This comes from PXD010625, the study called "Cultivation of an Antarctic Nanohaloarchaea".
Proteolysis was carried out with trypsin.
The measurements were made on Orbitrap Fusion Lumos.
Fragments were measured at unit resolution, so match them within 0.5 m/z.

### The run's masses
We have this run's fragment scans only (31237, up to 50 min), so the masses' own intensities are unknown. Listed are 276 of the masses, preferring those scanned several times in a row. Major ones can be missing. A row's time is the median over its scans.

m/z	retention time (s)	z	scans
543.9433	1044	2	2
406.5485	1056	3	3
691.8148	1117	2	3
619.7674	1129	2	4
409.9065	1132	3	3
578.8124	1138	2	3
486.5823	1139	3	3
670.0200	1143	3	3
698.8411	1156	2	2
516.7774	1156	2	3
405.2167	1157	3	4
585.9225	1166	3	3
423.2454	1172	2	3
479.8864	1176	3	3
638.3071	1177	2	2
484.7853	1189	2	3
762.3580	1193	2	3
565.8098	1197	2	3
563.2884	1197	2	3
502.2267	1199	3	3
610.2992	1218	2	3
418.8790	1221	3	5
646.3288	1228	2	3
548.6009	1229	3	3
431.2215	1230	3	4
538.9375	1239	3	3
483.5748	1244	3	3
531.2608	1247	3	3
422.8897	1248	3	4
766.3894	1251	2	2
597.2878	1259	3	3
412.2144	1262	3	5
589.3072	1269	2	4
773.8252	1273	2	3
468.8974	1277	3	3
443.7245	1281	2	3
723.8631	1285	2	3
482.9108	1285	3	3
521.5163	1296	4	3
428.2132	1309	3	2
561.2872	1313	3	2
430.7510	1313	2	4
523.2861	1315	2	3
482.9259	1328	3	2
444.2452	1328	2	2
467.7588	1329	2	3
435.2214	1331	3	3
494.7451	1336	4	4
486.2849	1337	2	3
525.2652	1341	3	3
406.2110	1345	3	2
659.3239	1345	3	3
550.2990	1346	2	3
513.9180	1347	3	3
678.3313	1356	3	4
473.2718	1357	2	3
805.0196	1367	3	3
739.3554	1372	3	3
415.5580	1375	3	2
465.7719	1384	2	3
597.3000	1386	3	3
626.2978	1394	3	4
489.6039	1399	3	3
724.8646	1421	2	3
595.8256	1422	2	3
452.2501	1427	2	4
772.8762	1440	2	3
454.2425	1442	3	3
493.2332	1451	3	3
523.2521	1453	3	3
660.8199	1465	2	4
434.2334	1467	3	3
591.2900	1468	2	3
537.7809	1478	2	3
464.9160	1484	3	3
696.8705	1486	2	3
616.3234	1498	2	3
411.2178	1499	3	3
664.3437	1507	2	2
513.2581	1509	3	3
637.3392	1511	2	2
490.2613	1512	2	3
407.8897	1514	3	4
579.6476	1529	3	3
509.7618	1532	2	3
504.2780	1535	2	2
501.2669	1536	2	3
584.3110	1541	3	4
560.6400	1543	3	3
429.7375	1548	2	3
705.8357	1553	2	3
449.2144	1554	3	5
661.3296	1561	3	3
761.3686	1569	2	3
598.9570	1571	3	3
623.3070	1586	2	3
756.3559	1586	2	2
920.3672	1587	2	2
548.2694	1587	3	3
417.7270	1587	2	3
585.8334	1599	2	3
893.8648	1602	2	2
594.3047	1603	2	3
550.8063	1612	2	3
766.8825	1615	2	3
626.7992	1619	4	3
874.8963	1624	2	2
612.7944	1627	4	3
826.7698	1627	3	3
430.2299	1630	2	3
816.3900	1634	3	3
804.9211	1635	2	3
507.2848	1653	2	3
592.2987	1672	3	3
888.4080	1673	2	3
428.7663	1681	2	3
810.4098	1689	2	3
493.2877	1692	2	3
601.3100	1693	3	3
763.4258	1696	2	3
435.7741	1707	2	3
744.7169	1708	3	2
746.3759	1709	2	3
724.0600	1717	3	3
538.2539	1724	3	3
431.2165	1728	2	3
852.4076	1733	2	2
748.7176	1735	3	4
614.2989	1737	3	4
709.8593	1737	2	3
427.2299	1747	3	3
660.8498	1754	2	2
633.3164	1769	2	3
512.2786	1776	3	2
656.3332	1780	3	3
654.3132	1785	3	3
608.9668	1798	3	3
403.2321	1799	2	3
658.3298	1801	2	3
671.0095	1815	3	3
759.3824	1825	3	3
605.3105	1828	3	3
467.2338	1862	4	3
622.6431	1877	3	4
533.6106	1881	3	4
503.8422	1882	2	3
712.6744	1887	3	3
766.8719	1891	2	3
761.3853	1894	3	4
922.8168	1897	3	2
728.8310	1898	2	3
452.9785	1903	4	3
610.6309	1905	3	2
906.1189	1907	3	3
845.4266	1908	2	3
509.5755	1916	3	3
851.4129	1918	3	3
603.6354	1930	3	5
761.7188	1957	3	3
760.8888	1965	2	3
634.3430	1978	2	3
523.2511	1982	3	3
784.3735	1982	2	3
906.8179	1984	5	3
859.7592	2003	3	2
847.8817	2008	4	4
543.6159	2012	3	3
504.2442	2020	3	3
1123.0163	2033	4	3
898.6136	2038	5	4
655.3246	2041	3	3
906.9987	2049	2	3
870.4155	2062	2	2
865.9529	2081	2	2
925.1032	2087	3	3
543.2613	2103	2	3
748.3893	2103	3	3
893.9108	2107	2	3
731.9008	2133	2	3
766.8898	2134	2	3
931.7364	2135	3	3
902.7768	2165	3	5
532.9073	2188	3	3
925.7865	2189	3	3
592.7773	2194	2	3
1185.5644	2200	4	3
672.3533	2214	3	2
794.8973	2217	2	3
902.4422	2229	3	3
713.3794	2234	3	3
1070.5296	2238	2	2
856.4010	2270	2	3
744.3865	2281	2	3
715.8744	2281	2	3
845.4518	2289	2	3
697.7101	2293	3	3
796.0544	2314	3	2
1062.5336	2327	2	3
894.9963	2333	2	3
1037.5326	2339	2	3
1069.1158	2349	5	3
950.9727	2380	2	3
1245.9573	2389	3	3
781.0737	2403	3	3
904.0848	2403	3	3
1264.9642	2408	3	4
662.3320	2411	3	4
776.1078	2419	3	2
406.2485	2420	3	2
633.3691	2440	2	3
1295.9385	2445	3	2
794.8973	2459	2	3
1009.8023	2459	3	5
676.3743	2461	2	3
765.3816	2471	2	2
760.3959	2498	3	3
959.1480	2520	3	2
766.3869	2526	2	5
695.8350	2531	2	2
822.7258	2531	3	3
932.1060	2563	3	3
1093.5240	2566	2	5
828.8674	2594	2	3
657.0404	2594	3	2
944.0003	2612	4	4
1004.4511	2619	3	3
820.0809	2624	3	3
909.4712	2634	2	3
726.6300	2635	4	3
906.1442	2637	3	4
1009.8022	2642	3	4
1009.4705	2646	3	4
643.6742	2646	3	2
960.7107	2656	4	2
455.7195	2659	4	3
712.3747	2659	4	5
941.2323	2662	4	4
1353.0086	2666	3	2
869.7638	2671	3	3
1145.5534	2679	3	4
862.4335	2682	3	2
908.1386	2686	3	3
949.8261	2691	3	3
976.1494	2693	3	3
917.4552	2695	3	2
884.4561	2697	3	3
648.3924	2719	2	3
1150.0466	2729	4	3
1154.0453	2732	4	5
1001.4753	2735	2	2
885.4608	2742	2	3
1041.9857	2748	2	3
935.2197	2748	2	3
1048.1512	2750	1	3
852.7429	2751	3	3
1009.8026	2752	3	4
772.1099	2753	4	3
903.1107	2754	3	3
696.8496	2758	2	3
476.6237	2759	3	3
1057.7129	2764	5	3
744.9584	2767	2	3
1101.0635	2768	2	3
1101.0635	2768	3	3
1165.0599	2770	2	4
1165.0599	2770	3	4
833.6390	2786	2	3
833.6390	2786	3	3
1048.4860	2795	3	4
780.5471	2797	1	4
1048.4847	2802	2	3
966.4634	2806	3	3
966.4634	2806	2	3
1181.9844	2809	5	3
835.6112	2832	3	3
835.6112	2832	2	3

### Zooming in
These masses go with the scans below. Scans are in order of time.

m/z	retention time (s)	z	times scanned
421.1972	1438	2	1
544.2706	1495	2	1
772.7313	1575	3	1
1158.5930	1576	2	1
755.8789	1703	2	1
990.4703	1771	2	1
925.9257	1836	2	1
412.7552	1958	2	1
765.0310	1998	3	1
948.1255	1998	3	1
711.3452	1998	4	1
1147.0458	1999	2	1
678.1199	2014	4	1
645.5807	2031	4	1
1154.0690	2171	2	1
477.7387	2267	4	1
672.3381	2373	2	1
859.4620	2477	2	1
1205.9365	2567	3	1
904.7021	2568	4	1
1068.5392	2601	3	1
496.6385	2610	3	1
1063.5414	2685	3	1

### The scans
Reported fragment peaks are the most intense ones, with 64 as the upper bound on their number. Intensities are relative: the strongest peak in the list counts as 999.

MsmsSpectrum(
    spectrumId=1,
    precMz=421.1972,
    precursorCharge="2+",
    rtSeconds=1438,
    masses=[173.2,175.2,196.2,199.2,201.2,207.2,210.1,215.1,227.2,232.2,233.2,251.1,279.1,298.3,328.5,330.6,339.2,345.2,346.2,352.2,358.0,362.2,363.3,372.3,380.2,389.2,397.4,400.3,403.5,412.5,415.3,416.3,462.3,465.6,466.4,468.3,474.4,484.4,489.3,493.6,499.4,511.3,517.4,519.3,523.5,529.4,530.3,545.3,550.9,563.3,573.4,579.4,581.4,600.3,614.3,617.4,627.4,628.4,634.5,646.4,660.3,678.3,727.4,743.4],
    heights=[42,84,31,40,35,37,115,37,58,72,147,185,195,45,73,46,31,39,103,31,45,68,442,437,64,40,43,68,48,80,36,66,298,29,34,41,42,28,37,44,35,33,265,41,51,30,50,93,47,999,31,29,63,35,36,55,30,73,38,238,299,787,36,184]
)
Top hit: YDTVMGR [very strong, 99%]
Peak assignments:
563.3: y5
678.3: y6
363.3: y3
660.3: y6-H2O
462.3: y4
279.1: b2
251.1: a2
346.2: y3-NH3
545.3: y5-H2O
175.2: y1
232.2: y2
362.2: b3-H2O
380.2: b3
345.2: y3-H2O
215.1: y2-NH3
352.2: a3

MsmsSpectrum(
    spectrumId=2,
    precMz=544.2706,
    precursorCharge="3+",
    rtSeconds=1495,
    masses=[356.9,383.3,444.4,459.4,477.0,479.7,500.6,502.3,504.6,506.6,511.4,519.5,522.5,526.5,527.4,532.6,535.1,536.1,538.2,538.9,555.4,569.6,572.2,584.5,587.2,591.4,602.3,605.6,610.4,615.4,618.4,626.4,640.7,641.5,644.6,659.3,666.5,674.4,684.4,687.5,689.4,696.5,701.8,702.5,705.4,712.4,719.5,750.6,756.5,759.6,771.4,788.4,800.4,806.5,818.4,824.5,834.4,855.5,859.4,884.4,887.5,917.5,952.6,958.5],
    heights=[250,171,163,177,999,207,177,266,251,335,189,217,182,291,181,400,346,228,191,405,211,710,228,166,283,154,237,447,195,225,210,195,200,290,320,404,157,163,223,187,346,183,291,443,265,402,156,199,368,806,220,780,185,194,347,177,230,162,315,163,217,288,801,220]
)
Top hit: unknown

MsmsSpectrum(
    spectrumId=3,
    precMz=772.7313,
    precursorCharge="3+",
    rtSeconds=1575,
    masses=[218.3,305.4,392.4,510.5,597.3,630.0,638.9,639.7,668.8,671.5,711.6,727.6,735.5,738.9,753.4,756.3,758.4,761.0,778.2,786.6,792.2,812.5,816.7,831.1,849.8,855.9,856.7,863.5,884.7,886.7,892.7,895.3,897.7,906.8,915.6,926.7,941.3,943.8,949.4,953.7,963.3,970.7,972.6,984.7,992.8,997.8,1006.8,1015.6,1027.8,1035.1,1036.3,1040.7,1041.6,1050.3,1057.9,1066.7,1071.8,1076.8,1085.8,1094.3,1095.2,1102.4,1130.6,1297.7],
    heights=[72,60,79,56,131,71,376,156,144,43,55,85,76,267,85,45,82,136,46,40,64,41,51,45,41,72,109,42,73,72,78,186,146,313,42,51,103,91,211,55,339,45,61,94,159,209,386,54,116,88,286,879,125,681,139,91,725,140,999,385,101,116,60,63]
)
Top hit: LAEVDRQIDQEREQTLSSAK [very strong, 99%]
Peak assignments:
1085.8: b19^2
1040.7: b9
1050.3: b18^2
1006.8: b17^2
638.9: y11^2
963.3: b16^2
906.8: b15^2
997.8: b17-H2O^2
895.3: y15^2
1076.8: b19-H2O^2
597.3: y15^3
1041.6: b9 13C
1102.4: y19^2
1066.7: y18^2
727.6: b12^2
392.4: y4
855.9: b14^2
218.3: y2
792.2: b13^2
1297.7: b11
1130.6: y10-H2O
711.6: y18^3
863.5: y8
812.5: b7

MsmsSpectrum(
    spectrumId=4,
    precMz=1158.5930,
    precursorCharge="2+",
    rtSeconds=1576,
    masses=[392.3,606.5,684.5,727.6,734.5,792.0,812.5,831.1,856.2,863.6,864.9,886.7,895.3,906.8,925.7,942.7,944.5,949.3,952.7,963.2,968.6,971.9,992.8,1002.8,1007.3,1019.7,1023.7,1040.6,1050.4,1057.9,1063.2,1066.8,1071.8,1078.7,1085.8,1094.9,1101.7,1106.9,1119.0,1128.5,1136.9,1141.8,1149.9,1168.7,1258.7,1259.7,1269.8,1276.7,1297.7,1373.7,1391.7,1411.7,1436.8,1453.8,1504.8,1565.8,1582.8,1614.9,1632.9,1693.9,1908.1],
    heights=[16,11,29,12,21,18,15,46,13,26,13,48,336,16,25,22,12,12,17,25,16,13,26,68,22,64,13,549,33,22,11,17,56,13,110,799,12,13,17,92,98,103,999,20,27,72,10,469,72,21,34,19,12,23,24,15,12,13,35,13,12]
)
The same neutral mass as scan 3, at another charge and at about the same time. Shared peaks include that scan's b7, b9, b11, b16^2, b19^2, y4, y8 and y15^2.
Top hit: LAEVDRQIDQEREQTLSSAK [very strong, 99%]
Peak assignments:
1149.9: precursor-H2O^2
1040.6: b9
1276.7: y11
895.3: y15^2
1085.8: b19^2
1259.7: y11-NH3
1297.7: b11
1019.7: y9
1632.9: y14
1391.7: y12
684.5: b6
1258.7: y11-H2O
863.6: y8
963.2: b16^2
925.7: b8
1504.8: y13
1453.8: b12
1373.7: y12-H2O
734.5: y7
1168.7: b10
392.3: y4
812.5: b7
1614.9: y14-H2O
1693.9: b14-NH3
1908.1: b16-NH3
1582.8: b13

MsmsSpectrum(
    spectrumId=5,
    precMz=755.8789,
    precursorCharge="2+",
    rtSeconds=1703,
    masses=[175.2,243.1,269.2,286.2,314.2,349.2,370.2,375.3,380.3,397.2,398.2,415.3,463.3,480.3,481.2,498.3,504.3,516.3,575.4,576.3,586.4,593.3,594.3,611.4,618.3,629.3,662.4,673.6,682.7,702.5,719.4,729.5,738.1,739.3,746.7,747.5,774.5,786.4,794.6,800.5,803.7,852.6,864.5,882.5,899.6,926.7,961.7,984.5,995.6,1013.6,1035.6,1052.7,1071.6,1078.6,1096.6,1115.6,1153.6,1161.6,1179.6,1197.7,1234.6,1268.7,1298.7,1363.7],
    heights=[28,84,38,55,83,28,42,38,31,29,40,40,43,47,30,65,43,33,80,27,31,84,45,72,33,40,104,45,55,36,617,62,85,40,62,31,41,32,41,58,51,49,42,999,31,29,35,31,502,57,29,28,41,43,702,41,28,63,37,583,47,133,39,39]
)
Top hit: GANATTLYGSAEISR [very strong, 99%]
Peak assignments:
882.5: y8
1096.6: y10
719.4: y7
1197.7: y11
995.6: y9
1268.7: y12
662.4: y6
243.1: b3
314.2: b4
575.4: y5
611.4: b7-H2O
286.2: a4
504.3: y4
1078.6: y10-H2O
864.5: y8-H2O
774.5: b8-H2O
415.3: b5
629.3: b7
398.2: b5-NH3
375.3: y3
1179.6: y11-H2O
516.3: b6
397.2: b5-H2O
175.2: y1
576.3: y5 13C

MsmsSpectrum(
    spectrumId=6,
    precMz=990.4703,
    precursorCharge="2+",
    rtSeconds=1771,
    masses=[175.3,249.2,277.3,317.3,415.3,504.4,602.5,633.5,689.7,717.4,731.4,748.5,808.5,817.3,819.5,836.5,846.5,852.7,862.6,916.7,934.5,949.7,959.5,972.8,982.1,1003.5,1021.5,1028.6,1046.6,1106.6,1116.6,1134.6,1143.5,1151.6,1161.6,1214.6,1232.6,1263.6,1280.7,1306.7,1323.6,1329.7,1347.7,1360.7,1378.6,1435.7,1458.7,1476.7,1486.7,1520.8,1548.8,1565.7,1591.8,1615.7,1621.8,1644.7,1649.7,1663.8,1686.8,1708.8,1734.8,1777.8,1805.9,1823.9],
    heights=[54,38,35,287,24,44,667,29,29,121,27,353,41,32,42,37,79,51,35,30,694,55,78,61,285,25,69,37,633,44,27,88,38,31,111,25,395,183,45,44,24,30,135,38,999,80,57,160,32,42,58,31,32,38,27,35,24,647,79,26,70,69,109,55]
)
Top hit: IYAREDADSIEDGLDAAR [very strong, 99%]
Peak assignments:
1378.6: b12
934.5: b8
602.5: y6
1663.8: b15
1046.6: y10
1232.6: y12
748.5: b6
317.3: y3
1263.6: b11
1476.7: y14
1347.7: y13
717.4: y7
1161.6: y11
1805.9: b17
1134.6: b10
1435.7: b13
1686.8: y16-NH3
846.5: y8
959.5: y9
1734.8: b16
1021.5: b9
1777.8: a17
1548.8: b14
1458.7: y14-H2O
175.3: y1
852.7: y16^2
1106.6: a10
504.4: b4
819.5: b7
1520.8: a14
249.2: a2
1143.5: y11-H2O
1360.7: b12-H2O
1615.7: y15-NH3
1028.6: y10-H2O
277.3: b2
1329.7: y13-H2O
633.5: b5
731.4: b6-NH3
1116.6: b10-H2O
1003.5: b9-H2O
1214.6: y12-H2O
415.3: y4-NH3

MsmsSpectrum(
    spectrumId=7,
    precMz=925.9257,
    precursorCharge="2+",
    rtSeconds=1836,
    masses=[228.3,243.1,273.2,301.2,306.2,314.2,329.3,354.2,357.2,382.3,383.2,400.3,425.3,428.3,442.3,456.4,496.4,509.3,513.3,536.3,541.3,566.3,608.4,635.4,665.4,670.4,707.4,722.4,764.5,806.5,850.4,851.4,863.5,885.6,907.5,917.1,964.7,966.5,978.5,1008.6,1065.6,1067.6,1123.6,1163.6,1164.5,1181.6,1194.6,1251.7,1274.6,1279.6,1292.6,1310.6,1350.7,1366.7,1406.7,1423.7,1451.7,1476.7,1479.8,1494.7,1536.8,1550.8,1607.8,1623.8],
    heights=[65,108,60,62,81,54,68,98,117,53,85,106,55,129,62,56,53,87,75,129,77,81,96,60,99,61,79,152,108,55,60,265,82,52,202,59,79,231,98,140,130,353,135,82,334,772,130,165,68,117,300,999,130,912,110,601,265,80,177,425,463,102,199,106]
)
Top hit: AGVEALENTDESVTEMR [very strong, 99%]
Peak assignments:
1310.6: y11
1181.6: y10
1423.7: y12
1494.7: y13
1067.6: y9
1164.5: y10-NH3
1292.6: y11-H2O
851.4: y7
966.5: y8
722.4: y6
428.3: b5
536.3: y4
357.2: b4
1406.7: y12-NH3
400.3: a5
1623.8: y14
1163.6: y10-H2O
306.2: y2
1476.7: y13-H2O
541.3: b6
513.3: a6
329.3: a4
228.3: b3
670.4: b7
635.4: y5
917.1: precursor-H2O^2
885.6: b9

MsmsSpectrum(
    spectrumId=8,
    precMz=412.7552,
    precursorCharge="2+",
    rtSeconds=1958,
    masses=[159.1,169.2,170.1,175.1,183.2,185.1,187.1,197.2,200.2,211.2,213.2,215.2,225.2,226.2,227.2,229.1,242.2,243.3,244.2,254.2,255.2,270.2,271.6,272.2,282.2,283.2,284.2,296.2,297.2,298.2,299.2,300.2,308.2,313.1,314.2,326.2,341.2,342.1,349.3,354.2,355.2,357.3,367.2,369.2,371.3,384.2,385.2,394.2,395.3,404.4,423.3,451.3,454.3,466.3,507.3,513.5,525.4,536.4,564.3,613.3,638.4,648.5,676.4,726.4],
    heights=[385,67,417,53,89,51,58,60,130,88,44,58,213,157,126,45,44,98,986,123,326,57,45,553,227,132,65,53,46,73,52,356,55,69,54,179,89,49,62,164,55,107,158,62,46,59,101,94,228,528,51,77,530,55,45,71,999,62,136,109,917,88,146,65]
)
Top hit: WLAPLPK [very strong, 99%]
Peak assignments:
525.4: y5
244.2: y2
638.4: y6
272.2: a2
454.3: y4
300.2: b2
282.2: b2-H2O
357.3: y3
371.3: b3
507.3: y5-H2O

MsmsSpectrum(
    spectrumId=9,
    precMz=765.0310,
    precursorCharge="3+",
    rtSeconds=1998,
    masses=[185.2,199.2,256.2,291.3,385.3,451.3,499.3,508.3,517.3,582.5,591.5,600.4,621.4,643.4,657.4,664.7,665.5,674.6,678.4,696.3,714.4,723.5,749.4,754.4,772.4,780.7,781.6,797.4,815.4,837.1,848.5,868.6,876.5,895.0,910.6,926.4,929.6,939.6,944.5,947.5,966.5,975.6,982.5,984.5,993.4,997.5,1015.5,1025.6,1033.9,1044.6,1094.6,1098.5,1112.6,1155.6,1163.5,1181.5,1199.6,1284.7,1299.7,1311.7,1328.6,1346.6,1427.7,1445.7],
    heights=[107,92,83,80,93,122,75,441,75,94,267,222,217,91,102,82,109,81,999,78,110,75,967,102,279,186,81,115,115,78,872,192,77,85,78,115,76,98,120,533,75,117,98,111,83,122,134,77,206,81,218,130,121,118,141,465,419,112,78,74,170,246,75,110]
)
Top hit: ALAETGNDPDNTFVVAGIGC[Carbamidomethyl]SGK [very strong, 99%]
Peak assignments:
678.4: y7
749.4: y8
848.5: y9
947.5: y10
1181.5: b12-H2O
508.3: y5
1199.6: b12
772.4: b8
591.5: b12-H2O^2
1346.6: b13
600.4: b12^2
1094.6: y11
621.4: y6
1328.6: b13-H2O
1098.5: b11
451.3: y4
984.5: b10
1445.7: b14
714.4: b14-H2O^2
185.2: b2
657.4: b7
754.4: b8-H2O
385.3: b4
256.2: b3
291.3: y3
837.1: b17^2
929.6: y10-H2O
723.5: b14^2
966.5: b10-H2O
1427.7: b14-H2O

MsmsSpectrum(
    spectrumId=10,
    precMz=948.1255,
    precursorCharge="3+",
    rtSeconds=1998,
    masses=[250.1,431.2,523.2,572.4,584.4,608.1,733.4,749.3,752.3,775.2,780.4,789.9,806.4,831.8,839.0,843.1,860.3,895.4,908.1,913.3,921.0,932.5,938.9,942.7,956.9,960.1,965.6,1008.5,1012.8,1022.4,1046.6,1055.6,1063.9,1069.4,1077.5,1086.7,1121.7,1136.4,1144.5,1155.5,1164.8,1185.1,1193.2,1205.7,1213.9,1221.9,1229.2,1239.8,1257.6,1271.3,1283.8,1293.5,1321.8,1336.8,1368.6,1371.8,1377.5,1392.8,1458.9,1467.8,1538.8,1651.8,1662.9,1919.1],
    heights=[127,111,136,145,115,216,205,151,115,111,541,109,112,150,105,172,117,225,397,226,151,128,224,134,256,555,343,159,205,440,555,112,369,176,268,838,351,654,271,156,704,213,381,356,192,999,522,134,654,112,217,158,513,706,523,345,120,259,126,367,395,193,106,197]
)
Top hit: VTEAGNVEIDEARAHELLDGYEAAGGR [very strong, 99%]
Peak assignments:
1221.9: y23^2
1086.7: y20^2
1257.6: y24^2
1136.4: y21^2
780.4: y8
1321.8: y25^2
1022.4: y19^2
908.1: y17^2
1193.2: y22^2
1121.7: y11
1371.8: y26^2
965.6: y18^2
1077.5: y20-H2O^2
913.3: b9
895.4: y9
1008.5: y10
572.4: b6
1458.9: y14
431.2: y5

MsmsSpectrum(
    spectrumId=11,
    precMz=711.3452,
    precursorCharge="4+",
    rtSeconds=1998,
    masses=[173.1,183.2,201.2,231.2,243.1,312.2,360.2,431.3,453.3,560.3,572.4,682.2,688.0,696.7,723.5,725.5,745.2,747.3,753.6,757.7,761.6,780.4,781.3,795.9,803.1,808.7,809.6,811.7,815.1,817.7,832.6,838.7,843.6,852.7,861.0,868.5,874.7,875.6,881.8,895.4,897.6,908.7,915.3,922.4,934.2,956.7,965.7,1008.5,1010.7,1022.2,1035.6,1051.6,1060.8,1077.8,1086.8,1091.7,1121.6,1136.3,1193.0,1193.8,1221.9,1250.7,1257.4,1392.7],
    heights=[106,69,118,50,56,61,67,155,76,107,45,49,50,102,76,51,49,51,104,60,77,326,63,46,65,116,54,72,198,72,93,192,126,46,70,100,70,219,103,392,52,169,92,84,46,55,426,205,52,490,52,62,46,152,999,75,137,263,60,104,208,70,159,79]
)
Same neutral mass as scan 10, at another charge and at about the same time. Recurring here: that scan's y10, y11, y18^2, y19^2, y20^2, y21^2, y23^2 and y24^2.
Top hit: VTEAGNVEIDEARAHELLDGYEAAGGR [very strong, 99%]
Peak assignments:
1086.8: y20^2
1022.2: y19^2
965.7: y18^2
895.4: y9
780.4: y8
1136.3: y21^2
1221.9: y23^2
1008.5: y10
815.1: y23^3
838.7: y24^3
1257.4: y24^2
431.3: y5
1121.6: y11
843.6: y16^2
201.2: b2
560.3: y6
173.1: a2
881.8: y25^3
915.3: y26^3
1250.7: y12
183.2: b2-H2O
360.2: y4
781.3: y8 13C
1051.6: b20-H2O^2
312.2: b3-H2O
956.7: y18-H2O^2
1060.8: b20^2
572.4: b6

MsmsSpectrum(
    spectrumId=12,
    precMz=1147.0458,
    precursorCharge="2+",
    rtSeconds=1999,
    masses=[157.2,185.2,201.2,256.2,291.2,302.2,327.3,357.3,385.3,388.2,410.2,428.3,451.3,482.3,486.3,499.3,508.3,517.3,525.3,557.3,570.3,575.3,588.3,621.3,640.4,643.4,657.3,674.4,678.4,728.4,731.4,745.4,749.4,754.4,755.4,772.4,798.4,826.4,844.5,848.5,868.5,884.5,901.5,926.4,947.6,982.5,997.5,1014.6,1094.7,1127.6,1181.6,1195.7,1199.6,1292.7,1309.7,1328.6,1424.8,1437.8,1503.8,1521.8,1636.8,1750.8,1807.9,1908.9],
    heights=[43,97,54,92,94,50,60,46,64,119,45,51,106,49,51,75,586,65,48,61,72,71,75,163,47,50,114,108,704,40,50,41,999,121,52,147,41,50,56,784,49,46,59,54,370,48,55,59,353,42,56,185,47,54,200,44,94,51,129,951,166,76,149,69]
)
Same neutral mass as scan 9, in a different charge state and at about the same time. Shared peaks include scan 9's y4, y5, y6, y7, y8, y9, y10 and y11.
Top hit: ALAETGNDPDNTFVVAGIGC[Carbamidomethyl]SGK [very strong, 99%]
Peak assignments:
749.4: y8
1521.8: y15
848.5: y9
678.4: y7
508.3: y5
947.6: y10
1094.7: y11
1309.7: y13
1195.7: y12
1636.8: y16
621.3: y6
1807.9: y18
772.4: b8
1503.8: y15-H2O
754.4: b8-H2O
657.3: b7
451.3: y4
185.2: b2
291.2: y3
1424.8: y14
256.2: b3
1750.8: y17
1908.9: y19
385.3: b4
1181.6: b12-H2O
1292.7: y13-NH3
486.3: b5
731.4: y8-H2O
525.3: b6-H2O
640.4: b7-NH3
1199.6: b12
357.3: a4
1328.6: b13-H2O
157.2: a2

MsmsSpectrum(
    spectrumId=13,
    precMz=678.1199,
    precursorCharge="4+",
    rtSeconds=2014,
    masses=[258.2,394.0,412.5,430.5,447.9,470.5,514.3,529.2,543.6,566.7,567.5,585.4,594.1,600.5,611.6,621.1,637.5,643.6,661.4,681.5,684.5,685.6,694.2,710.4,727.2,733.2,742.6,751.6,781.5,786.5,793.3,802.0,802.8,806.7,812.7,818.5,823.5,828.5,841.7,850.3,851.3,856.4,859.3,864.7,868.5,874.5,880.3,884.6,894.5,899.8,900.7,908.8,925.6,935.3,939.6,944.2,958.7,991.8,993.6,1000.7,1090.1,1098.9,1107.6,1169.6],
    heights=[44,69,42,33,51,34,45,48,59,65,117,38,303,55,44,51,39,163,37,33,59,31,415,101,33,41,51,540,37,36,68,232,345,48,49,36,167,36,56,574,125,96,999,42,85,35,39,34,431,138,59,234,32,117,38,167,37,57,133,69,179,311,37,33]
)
Top hit: AADAGKPVLAVNTDTVTAIDRAEGVVR [very strong, 99%]
Peak assignments:
859.3: y16^2
751.6: y14^2
894.5: b10
694.2: y13^2
1098.9: y21^2
594.1: y11^2
908.8: y17^2
802.0: y15^2
1090.1: y21-NH3^2 or y21-H2O^2
823.5: b9
944.2: y18^2
643.6: y12^2
899.8: y17-H2O^2
993.6: b11
935.3: y18-H2O^2
710.4: b8
1000.7: y19^2
514.3: b6
258.2: b3
1107.6: b12
786.5: y7
430.5: y4

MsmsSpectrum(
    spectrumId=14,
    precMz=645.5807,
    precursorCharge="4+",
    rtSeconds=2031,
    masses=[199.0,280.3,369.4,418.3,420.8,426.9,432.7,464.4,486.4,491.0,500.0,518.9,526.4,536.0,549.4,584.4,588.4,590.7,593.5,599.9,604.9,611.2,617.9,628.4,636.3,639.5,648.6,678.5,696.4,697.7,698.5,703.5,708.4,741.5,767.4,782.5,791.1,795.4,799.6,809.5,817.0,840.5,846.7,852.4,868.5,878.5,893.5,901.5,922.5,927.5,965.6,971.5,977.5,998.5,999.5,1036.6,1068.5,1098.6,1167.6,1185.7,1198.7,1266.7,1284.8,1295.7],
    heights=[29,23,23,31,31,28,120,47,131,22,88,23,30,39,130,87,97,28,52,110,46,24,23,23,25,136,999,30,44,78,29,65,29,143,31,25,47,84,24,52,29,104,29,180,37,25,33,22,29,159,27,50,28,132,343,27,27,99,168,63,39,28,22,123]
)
Top hit: MAADHLGVGFVSVPTVASHDGIVSGR [very strong, 99%]
Peak assignments:
648.6: y13^2
999.5: b10
852.4: b9
1167.6: b12-H2O
927.5: y9
741.5: y15^2
639.5: y13-H2O^2
998.5: y10
549.4: y11^2
1295.7: y13
432.7: y13^3
599.9: y12^2
840.5: y8
1098.6: b11
588.4: y6
500.0: y10^2 or b10^2
584.4: b12-H2O^2
795.4: b8
703.5: y7
1185.7: b12
593.5: b12^2
791.1: y16^2
464.4: y9^2
696.4: b7
1198.7: y12
420.8: y8^2
767.4: a8
418.3: y4
1266.7: b13-H2O

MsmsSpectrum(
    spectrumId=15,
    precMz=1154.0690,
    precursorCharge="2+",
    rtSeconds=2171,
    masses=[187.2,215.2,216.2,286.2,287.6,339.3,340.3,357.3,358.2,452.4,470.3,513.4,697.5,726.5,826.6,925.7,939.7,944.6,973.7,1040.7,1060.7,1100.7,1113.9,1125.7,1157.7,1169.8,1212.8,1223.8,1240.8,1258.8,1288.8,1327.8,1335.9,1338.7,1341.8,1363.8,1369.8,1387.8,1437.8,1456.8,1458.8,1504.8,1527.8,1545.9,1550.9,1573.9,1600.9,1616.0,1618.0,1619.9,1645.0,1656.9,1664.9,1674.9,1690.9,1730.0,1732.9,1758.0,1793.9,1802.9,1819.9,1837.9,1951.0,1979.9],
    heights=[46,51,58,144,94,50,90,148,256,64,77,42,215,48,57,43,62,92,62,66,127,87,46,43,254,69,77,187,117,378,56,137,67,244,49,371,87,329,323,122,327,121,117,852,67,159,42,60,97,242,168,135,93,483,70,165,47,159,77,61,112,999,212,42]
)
Top hit: TLAAIYESAETGRPIALTDDAE [very strong, 99%]
Peak assignments:
1837.9: y17
1545.9: y15
1674.9: y16
1258.8: y12
1363.8: b13
1387.8: y13
1458.8: y14
1157.7: y11
1951.0: y18
1645.0: b16
1730.0: a17
1573.9: b15
1758.0: b17
357.3: b4
286.2: b3
1656.9: y16-H2O
1240.8: y12-H2O
1527.8: y15-H2O
1819.9: y17-H2O
944.6: y9
340.3: b4-NH3
1100.7: y10
1369.8: y13-H2O
470.3: b5
1335.9: a13
452.4: b5-H2O
215.2: b2
339.3: b4-H2O
187.2: a2

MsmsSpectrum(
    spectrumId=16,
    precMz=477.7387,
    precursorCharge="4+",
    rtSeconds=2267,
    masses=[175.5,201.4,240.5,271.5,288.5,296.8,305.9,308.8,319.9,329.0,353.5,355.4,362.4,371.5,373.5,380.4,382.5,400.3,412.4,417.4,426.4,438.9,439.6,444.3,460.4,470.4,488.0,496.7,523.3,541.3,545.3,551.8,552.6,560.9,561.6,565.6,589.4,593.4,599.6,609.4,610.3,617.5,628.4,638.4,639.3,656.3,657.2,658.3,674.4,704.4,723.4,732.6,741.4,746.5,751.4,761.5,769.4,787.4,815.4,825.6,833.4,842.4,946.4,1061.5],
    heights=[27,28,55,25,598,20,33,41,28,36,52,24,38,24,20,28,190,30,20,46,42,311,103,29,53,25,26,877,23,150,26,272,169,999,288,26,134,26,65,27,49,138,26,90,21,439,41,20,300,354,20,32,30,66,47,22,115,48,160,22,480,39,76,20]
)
Top hit: GTIGDMMQKLSGQLSDAR [strong, 90%]
Peak assignments:
833.4: y8
674.4: b13^2
561.6: y5
815.4: y8-H2O
439.6: y12-H2O^3 or y12-NH3^3
946.4: y9
746.5: y7
610.3: b12^2
444.3: b5

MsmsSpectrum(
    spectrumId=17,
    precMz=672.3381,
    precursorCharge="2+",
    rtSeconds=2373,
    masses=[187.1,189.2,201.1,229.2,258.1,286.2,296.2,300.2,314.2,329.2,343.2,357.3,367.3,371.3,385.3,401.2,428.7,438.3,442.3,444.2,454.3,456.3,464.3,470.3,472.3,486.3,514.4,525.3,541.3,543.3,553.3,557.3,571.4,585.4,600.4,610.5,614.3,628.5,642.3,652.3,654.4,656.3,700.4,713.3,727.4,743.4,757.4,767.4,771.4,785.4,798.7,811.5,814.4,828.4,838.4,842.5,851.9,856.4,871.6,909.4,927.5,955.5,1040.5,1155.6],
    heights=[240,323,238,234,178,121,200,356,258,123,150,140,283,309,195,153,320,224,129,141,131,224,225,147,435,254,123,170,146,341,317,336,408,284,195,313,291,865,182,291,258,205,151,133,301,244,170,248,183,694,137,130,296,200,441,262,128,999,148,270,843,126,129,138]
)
Top hit: EAIAADVDAALDAV [very strong, 99%]
Peak assignments:
856.4: b9
927.5: b10
785.4: b8
838.4: b9-H2O
571.4: b6
543.3: a6
189.2: y2
553.3: b6-H2O
652.3: b7-H2O
367.3: b4-H2O
909.4: b10-H2O
314.2: b3
767.4: b8-H2O
201.1: b2
438.3: b5-H2O
456.3: b5
656.3: y7-H2O
828.4: a9
296.2: b3-H2O
385.3: b4
642.3: a7
757.4: a8
470.3: y5-H2O
541.3: y6-H2O
357.3: a4
1155.6: b12
1040.5: b11
286.2: a3 or y3-H2O

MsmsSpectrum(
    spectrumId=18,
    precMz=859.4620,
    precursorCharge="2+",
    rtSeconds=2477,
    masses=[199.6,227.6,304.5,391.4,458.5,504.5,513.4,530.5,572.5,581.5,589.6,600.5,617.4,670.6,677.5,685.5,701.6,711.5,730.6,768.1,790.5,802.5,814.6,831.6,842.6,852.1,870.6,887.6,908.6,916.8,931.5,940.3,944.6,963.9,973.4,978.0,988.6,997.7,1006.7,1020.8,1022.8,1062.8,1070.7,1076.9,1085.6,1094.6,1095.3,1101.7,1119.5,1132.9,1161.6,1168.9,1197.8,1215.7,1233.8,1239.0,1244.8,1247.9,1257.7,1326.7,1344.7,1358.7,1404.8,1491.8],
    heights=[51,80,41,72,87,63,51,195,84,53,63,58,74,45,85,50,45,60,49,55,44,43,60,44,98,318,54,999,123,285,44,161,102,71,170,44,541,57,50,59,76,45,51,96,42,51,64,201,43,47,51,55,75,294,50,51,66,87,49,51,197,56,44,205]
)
Top hit: ILFENLTPLFPEER [very strong, 99%]
Peak assignments:
887.6: y7
988.6: y8
1215.7: y10
1491.8: y12
1101.7: y9
1344.7: y11
530.5: y4
677.5: y5
1197.8: y10-H2O
617.4: b5
814.6: b7-NH3
600.5: b5-NH3
870.6: y7-NH3
513.4: y4-NH3
1326.7: y11-H2O
730.6: b6
831.6: b7
790.5: y6

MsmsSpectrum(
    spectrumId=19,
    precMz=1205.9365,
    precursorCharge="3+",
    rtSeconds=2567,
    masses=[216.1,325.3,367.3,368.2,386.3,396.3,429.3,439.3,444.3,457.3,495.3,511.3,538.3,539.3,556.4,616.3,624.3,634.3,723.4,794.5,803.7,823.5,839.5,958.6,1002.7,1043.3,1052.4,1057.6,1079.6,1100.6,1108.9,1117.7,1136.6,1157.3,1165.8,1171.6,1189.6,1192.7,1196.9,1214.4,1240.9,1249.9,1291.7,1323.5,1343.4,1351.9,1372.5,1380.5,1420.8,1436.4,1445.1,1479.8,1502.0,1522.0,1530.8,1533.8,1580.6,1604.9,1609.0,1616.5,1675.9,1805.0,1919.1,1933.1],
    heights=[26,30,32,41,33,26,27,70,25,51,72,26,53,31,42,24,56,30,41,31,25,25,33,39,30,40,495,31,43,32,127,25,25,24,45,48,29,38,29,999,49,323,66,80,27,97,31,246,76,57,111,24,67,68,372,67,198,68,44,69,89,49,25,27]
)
Top hit: GLNTAVGDEGGFAPNLPSNEAALEVIREAVEGAGYK [very strong, 99%]
Peak assignments:
1214.4: y23^2
1052.4: y20^2
1530.8: y30^2
1249.9: y24^2
1380.5: y27^2
1580.6: y31^2
1108.9: y21^2
1445.1: y28^2
1351.9: y26^2
1675.9: y16
1323.5: y25^2
1420.8: y13
495.3: y5
439.3: b5-H2O
1604.9: y15
1533.8: y14
1291.7: y12
624.3: y6
538.3: b6-H2O
457.3: b5
1805.0: y17
1171.6: b13-H2O
1165.8: y22^2
1079.6: y10
556.4: b6
368.2: b4-H2O
723.4: y7
1192.7: y11
386.3: b4
839.5: b9-H2O
367.3: y3
1100.6: b12-H2O
794.5: y8
1189.6: b13
1919.1: y18

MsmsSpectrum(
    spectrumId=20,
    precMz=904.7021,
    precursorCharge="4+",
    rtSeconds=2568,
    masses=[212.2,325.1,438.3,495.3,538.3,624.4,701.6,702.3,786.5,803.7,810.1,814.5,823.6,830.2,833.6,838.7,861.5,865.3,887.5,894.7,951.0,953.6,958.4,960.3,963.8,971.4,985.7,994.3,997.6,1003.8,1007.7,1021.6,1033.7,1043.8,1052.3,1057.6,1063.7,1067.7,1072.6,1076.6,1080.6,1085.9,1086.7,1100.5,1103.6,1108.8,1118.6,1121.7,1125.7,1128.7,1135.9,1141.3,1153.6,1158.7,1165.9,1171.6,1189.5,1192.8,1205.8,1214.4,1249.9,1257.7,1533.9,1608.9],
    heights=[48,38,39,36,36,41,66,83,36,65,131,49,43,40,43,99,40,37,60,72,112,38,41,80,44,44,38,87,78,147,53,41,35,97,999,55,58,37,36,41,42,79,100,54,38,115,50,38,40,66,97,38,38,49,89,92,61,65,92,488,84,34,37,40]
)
The same neutral mass as scan 19, at another charge and at about the same time. The peaks in common include scan 19's y6, y11, y14, y20^2, y21^2, y22^2, y23^2 and y24^2.
Top hit: GLNTAVGDEGGFAPNLPSNEAALEVIREAVEGAGYK [strong, 90%]
Peak assignments:
1052.3: y20^2
1214.4: y23^2
1003.8: y19^2
810.1: y23^3
1108.8: y21^2
951.0: y18-H2O^2
838.7: y16^2
1171.6: b13-H2O
1165.9: y22^2
1249.9: y24^2
960.3: y18^2
997.6: b21-H2O^2
1192.8: y11
1189.5: b13
1100.5: b12-H2O
1118.6: b12
971.4: b11
624.4: y6
438.3: y4
1533.9: y14
495.3: y5
538.3: b6-H2O

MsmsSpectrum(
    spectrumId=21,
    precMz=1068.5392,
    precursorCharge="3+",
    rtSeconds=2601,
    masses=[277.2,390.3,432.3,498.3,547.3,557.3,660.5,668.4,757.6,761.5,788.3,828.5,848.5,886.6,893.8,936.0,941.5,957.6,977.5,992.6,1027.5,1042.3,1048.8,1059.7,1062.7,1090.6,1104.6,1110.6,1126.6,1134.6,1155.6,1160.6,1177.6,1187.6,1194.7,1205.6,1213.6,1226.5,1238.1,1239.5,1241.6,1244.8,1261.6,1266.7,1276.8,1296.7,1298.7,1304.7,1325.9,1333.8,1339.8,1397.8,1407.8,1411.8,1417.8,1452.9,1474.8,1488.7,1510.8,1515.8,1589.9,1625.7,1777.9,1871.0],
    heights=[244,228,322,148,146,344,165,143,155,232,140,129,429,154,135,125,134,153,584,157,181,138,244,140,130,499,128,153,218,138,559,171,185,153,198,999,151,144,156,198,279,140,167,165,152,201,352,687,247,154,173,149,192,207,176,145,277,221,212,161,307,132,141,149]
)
Top hit: YLIVPM[Oxidation]DHGLTMGAVDGLVDIESTIDGVTR [very strong, 98%]
Peak assignments:
1205.6: y11
1304.7: y12
977.5: y9
1155.6: b10
1090.6: y10
848.5: y8 or b7
432.3: y4
1589.9: y15
1474.8: y14
277.2: b2
1048.8: b20-H2O^2
761.5: y7
390.3: b3
1407.8: y27^2
1417.8: y13
660.5: y6
1187.6: y11-H2O
547.3: y5
941.5: b18-H2O^2
1062.7: precursor-H2O^3

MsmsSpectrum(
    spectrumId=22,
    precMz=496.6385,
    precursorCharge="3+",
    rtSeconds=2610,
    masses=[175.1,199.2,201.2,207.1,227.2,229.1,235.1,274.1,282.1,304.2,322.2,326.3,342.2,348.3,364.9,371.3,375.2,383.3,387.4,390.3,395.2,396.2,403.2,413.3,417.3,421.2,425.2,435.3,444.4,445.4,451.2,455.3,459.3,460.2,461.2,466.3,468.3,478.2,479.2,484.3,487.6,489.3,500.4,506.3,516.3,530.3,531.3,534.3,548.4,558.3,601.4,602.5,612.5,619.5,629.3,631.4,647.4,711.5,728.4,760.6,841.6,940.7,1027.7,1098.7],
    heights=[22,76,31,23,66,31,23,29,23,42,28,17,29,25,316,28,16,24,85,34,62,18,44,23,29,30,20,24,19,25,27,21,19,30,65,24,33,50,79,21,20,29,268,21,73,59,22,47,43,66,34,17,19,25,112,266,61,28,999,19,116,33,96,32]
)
Top hit: LIYASVLPMILVR [very strong, 99%]
Peak assignments:
728.4: y6
364.9: y6^2
500.4: y4
631.4: y5
841.6: y7
629.3: b6-H2O
1027.7: y9
387.4: y3
199.2: a2
227.2: b2
461.2: b4
647.4: b6
530.3: b5-H2O
548.4: b5
390.3: b3
940.7: y8
1098.7: y10
274.1: y2
711.5: y6-NH3
531.3: b5-H2O 13C
175.1: y1
760.6: b7

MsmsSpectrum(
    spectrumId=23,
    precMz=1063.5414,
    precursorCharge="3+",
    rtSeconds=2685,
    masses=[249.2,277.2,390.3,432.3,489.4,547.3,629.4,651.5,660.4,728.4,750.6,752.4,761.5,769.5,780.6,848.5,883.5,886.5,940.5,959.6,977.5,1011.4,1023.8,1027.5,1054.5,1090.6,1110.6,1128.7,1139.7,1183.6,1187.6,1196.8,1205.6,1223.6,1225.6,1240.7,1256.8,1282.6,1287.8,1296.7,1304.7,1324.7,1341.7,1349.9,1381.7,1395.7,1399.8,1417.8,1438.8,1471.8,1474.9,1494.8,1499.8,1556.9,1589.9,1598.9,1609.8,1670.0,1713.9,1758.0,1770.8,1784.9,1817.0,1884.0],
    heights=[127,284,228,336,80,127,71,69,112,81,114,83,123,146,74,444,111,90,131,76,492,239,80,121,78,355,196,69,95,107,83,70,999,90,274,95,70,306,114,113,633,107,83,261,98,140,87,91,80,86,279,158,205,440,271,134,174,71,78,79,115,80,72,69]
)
Top hit: YLIVPMDHGLTMGAVDGLVDIESTIDGVTR at M+1 [very strong, 99%]
Peak assignments:
1205.6: y11
1304.7: y12
977.5: y9
848.5: y8
1090.6: y10
432.3: y4
277.2: b2
1474.9: y14
1589.9: y15
390.3: b3
1499.8: b14
1598.9: b15
249.2: a2
547.3: y5
761.5: y7
1770.8: b17
750.6: b14^2
660.4: y6
1139.7: b10
1240.7: b11
1417.8: y13
1223.6: b11-NH3
1399.8: y27^2 or y13-H2O
1471.8: a14
1187.6: y11-H2O
489.4: b4
1713.9: b16
959.6: y9-H2O
1817.0: y18
1884.0: b18

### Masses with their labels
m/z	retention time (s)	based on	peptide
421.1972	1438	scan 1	YDTVMGR
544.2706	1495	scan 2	no label
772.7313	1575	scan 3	LAEVDRQIDQEREQTLSSAK
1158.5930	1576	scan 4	LAEVDRQIDQEREQTLSSAK
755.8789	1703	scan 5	GANATTLYGSAEISR
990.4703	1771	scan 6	IYAREDADSIEDGLDAAR
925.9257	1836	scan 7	AGVEALENTDESVTEMR
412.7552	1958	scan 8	WLAPLPK
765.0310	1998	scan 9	ALAETGNDPDNTFVVAGIGC[Carbamidomethyl]SGK
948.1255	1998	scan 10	VTEAGNVEIDEARAHELLDGYEAAGGR
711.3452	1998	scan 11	VTEAGNVEIDEARAHELLDGYEAAGGR
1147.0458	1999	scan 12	ALAETGNDPDNTFVVAGIGC[Carbamidomethyl]SGK
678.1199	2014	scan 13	AADAGKPVLAVNTDTVTAIDRAEGVVR
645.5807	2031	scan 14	MAADHLGVGFVSVPTVASHDGIVSGR
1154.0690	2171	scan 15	TLAAIYESAETGRPIALTDDAE
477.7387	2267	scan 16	GTIGDMMQKLSGQLSDAR
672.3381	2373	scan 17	EAIAADVDAALDAV
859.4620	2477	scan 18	ILFENLTPLFPEER
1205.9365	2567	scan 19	GLNTAVGDEGGFAPNLPSNEAALEVIREAVEGAGYK
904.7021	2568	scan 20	GLNTAVGDEGGFAPNLPSNEAALEVIREAVEGAGYK
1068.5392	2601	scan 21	YLIVPM[Oxidation]DHGLTMGAVDGLVDIESTIDGVTR
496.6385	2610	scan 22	LIYASVLPMILVR
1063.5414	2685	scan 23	YLIVPMDHGLTMGAVDGLVDIESTIDGVTR at M+1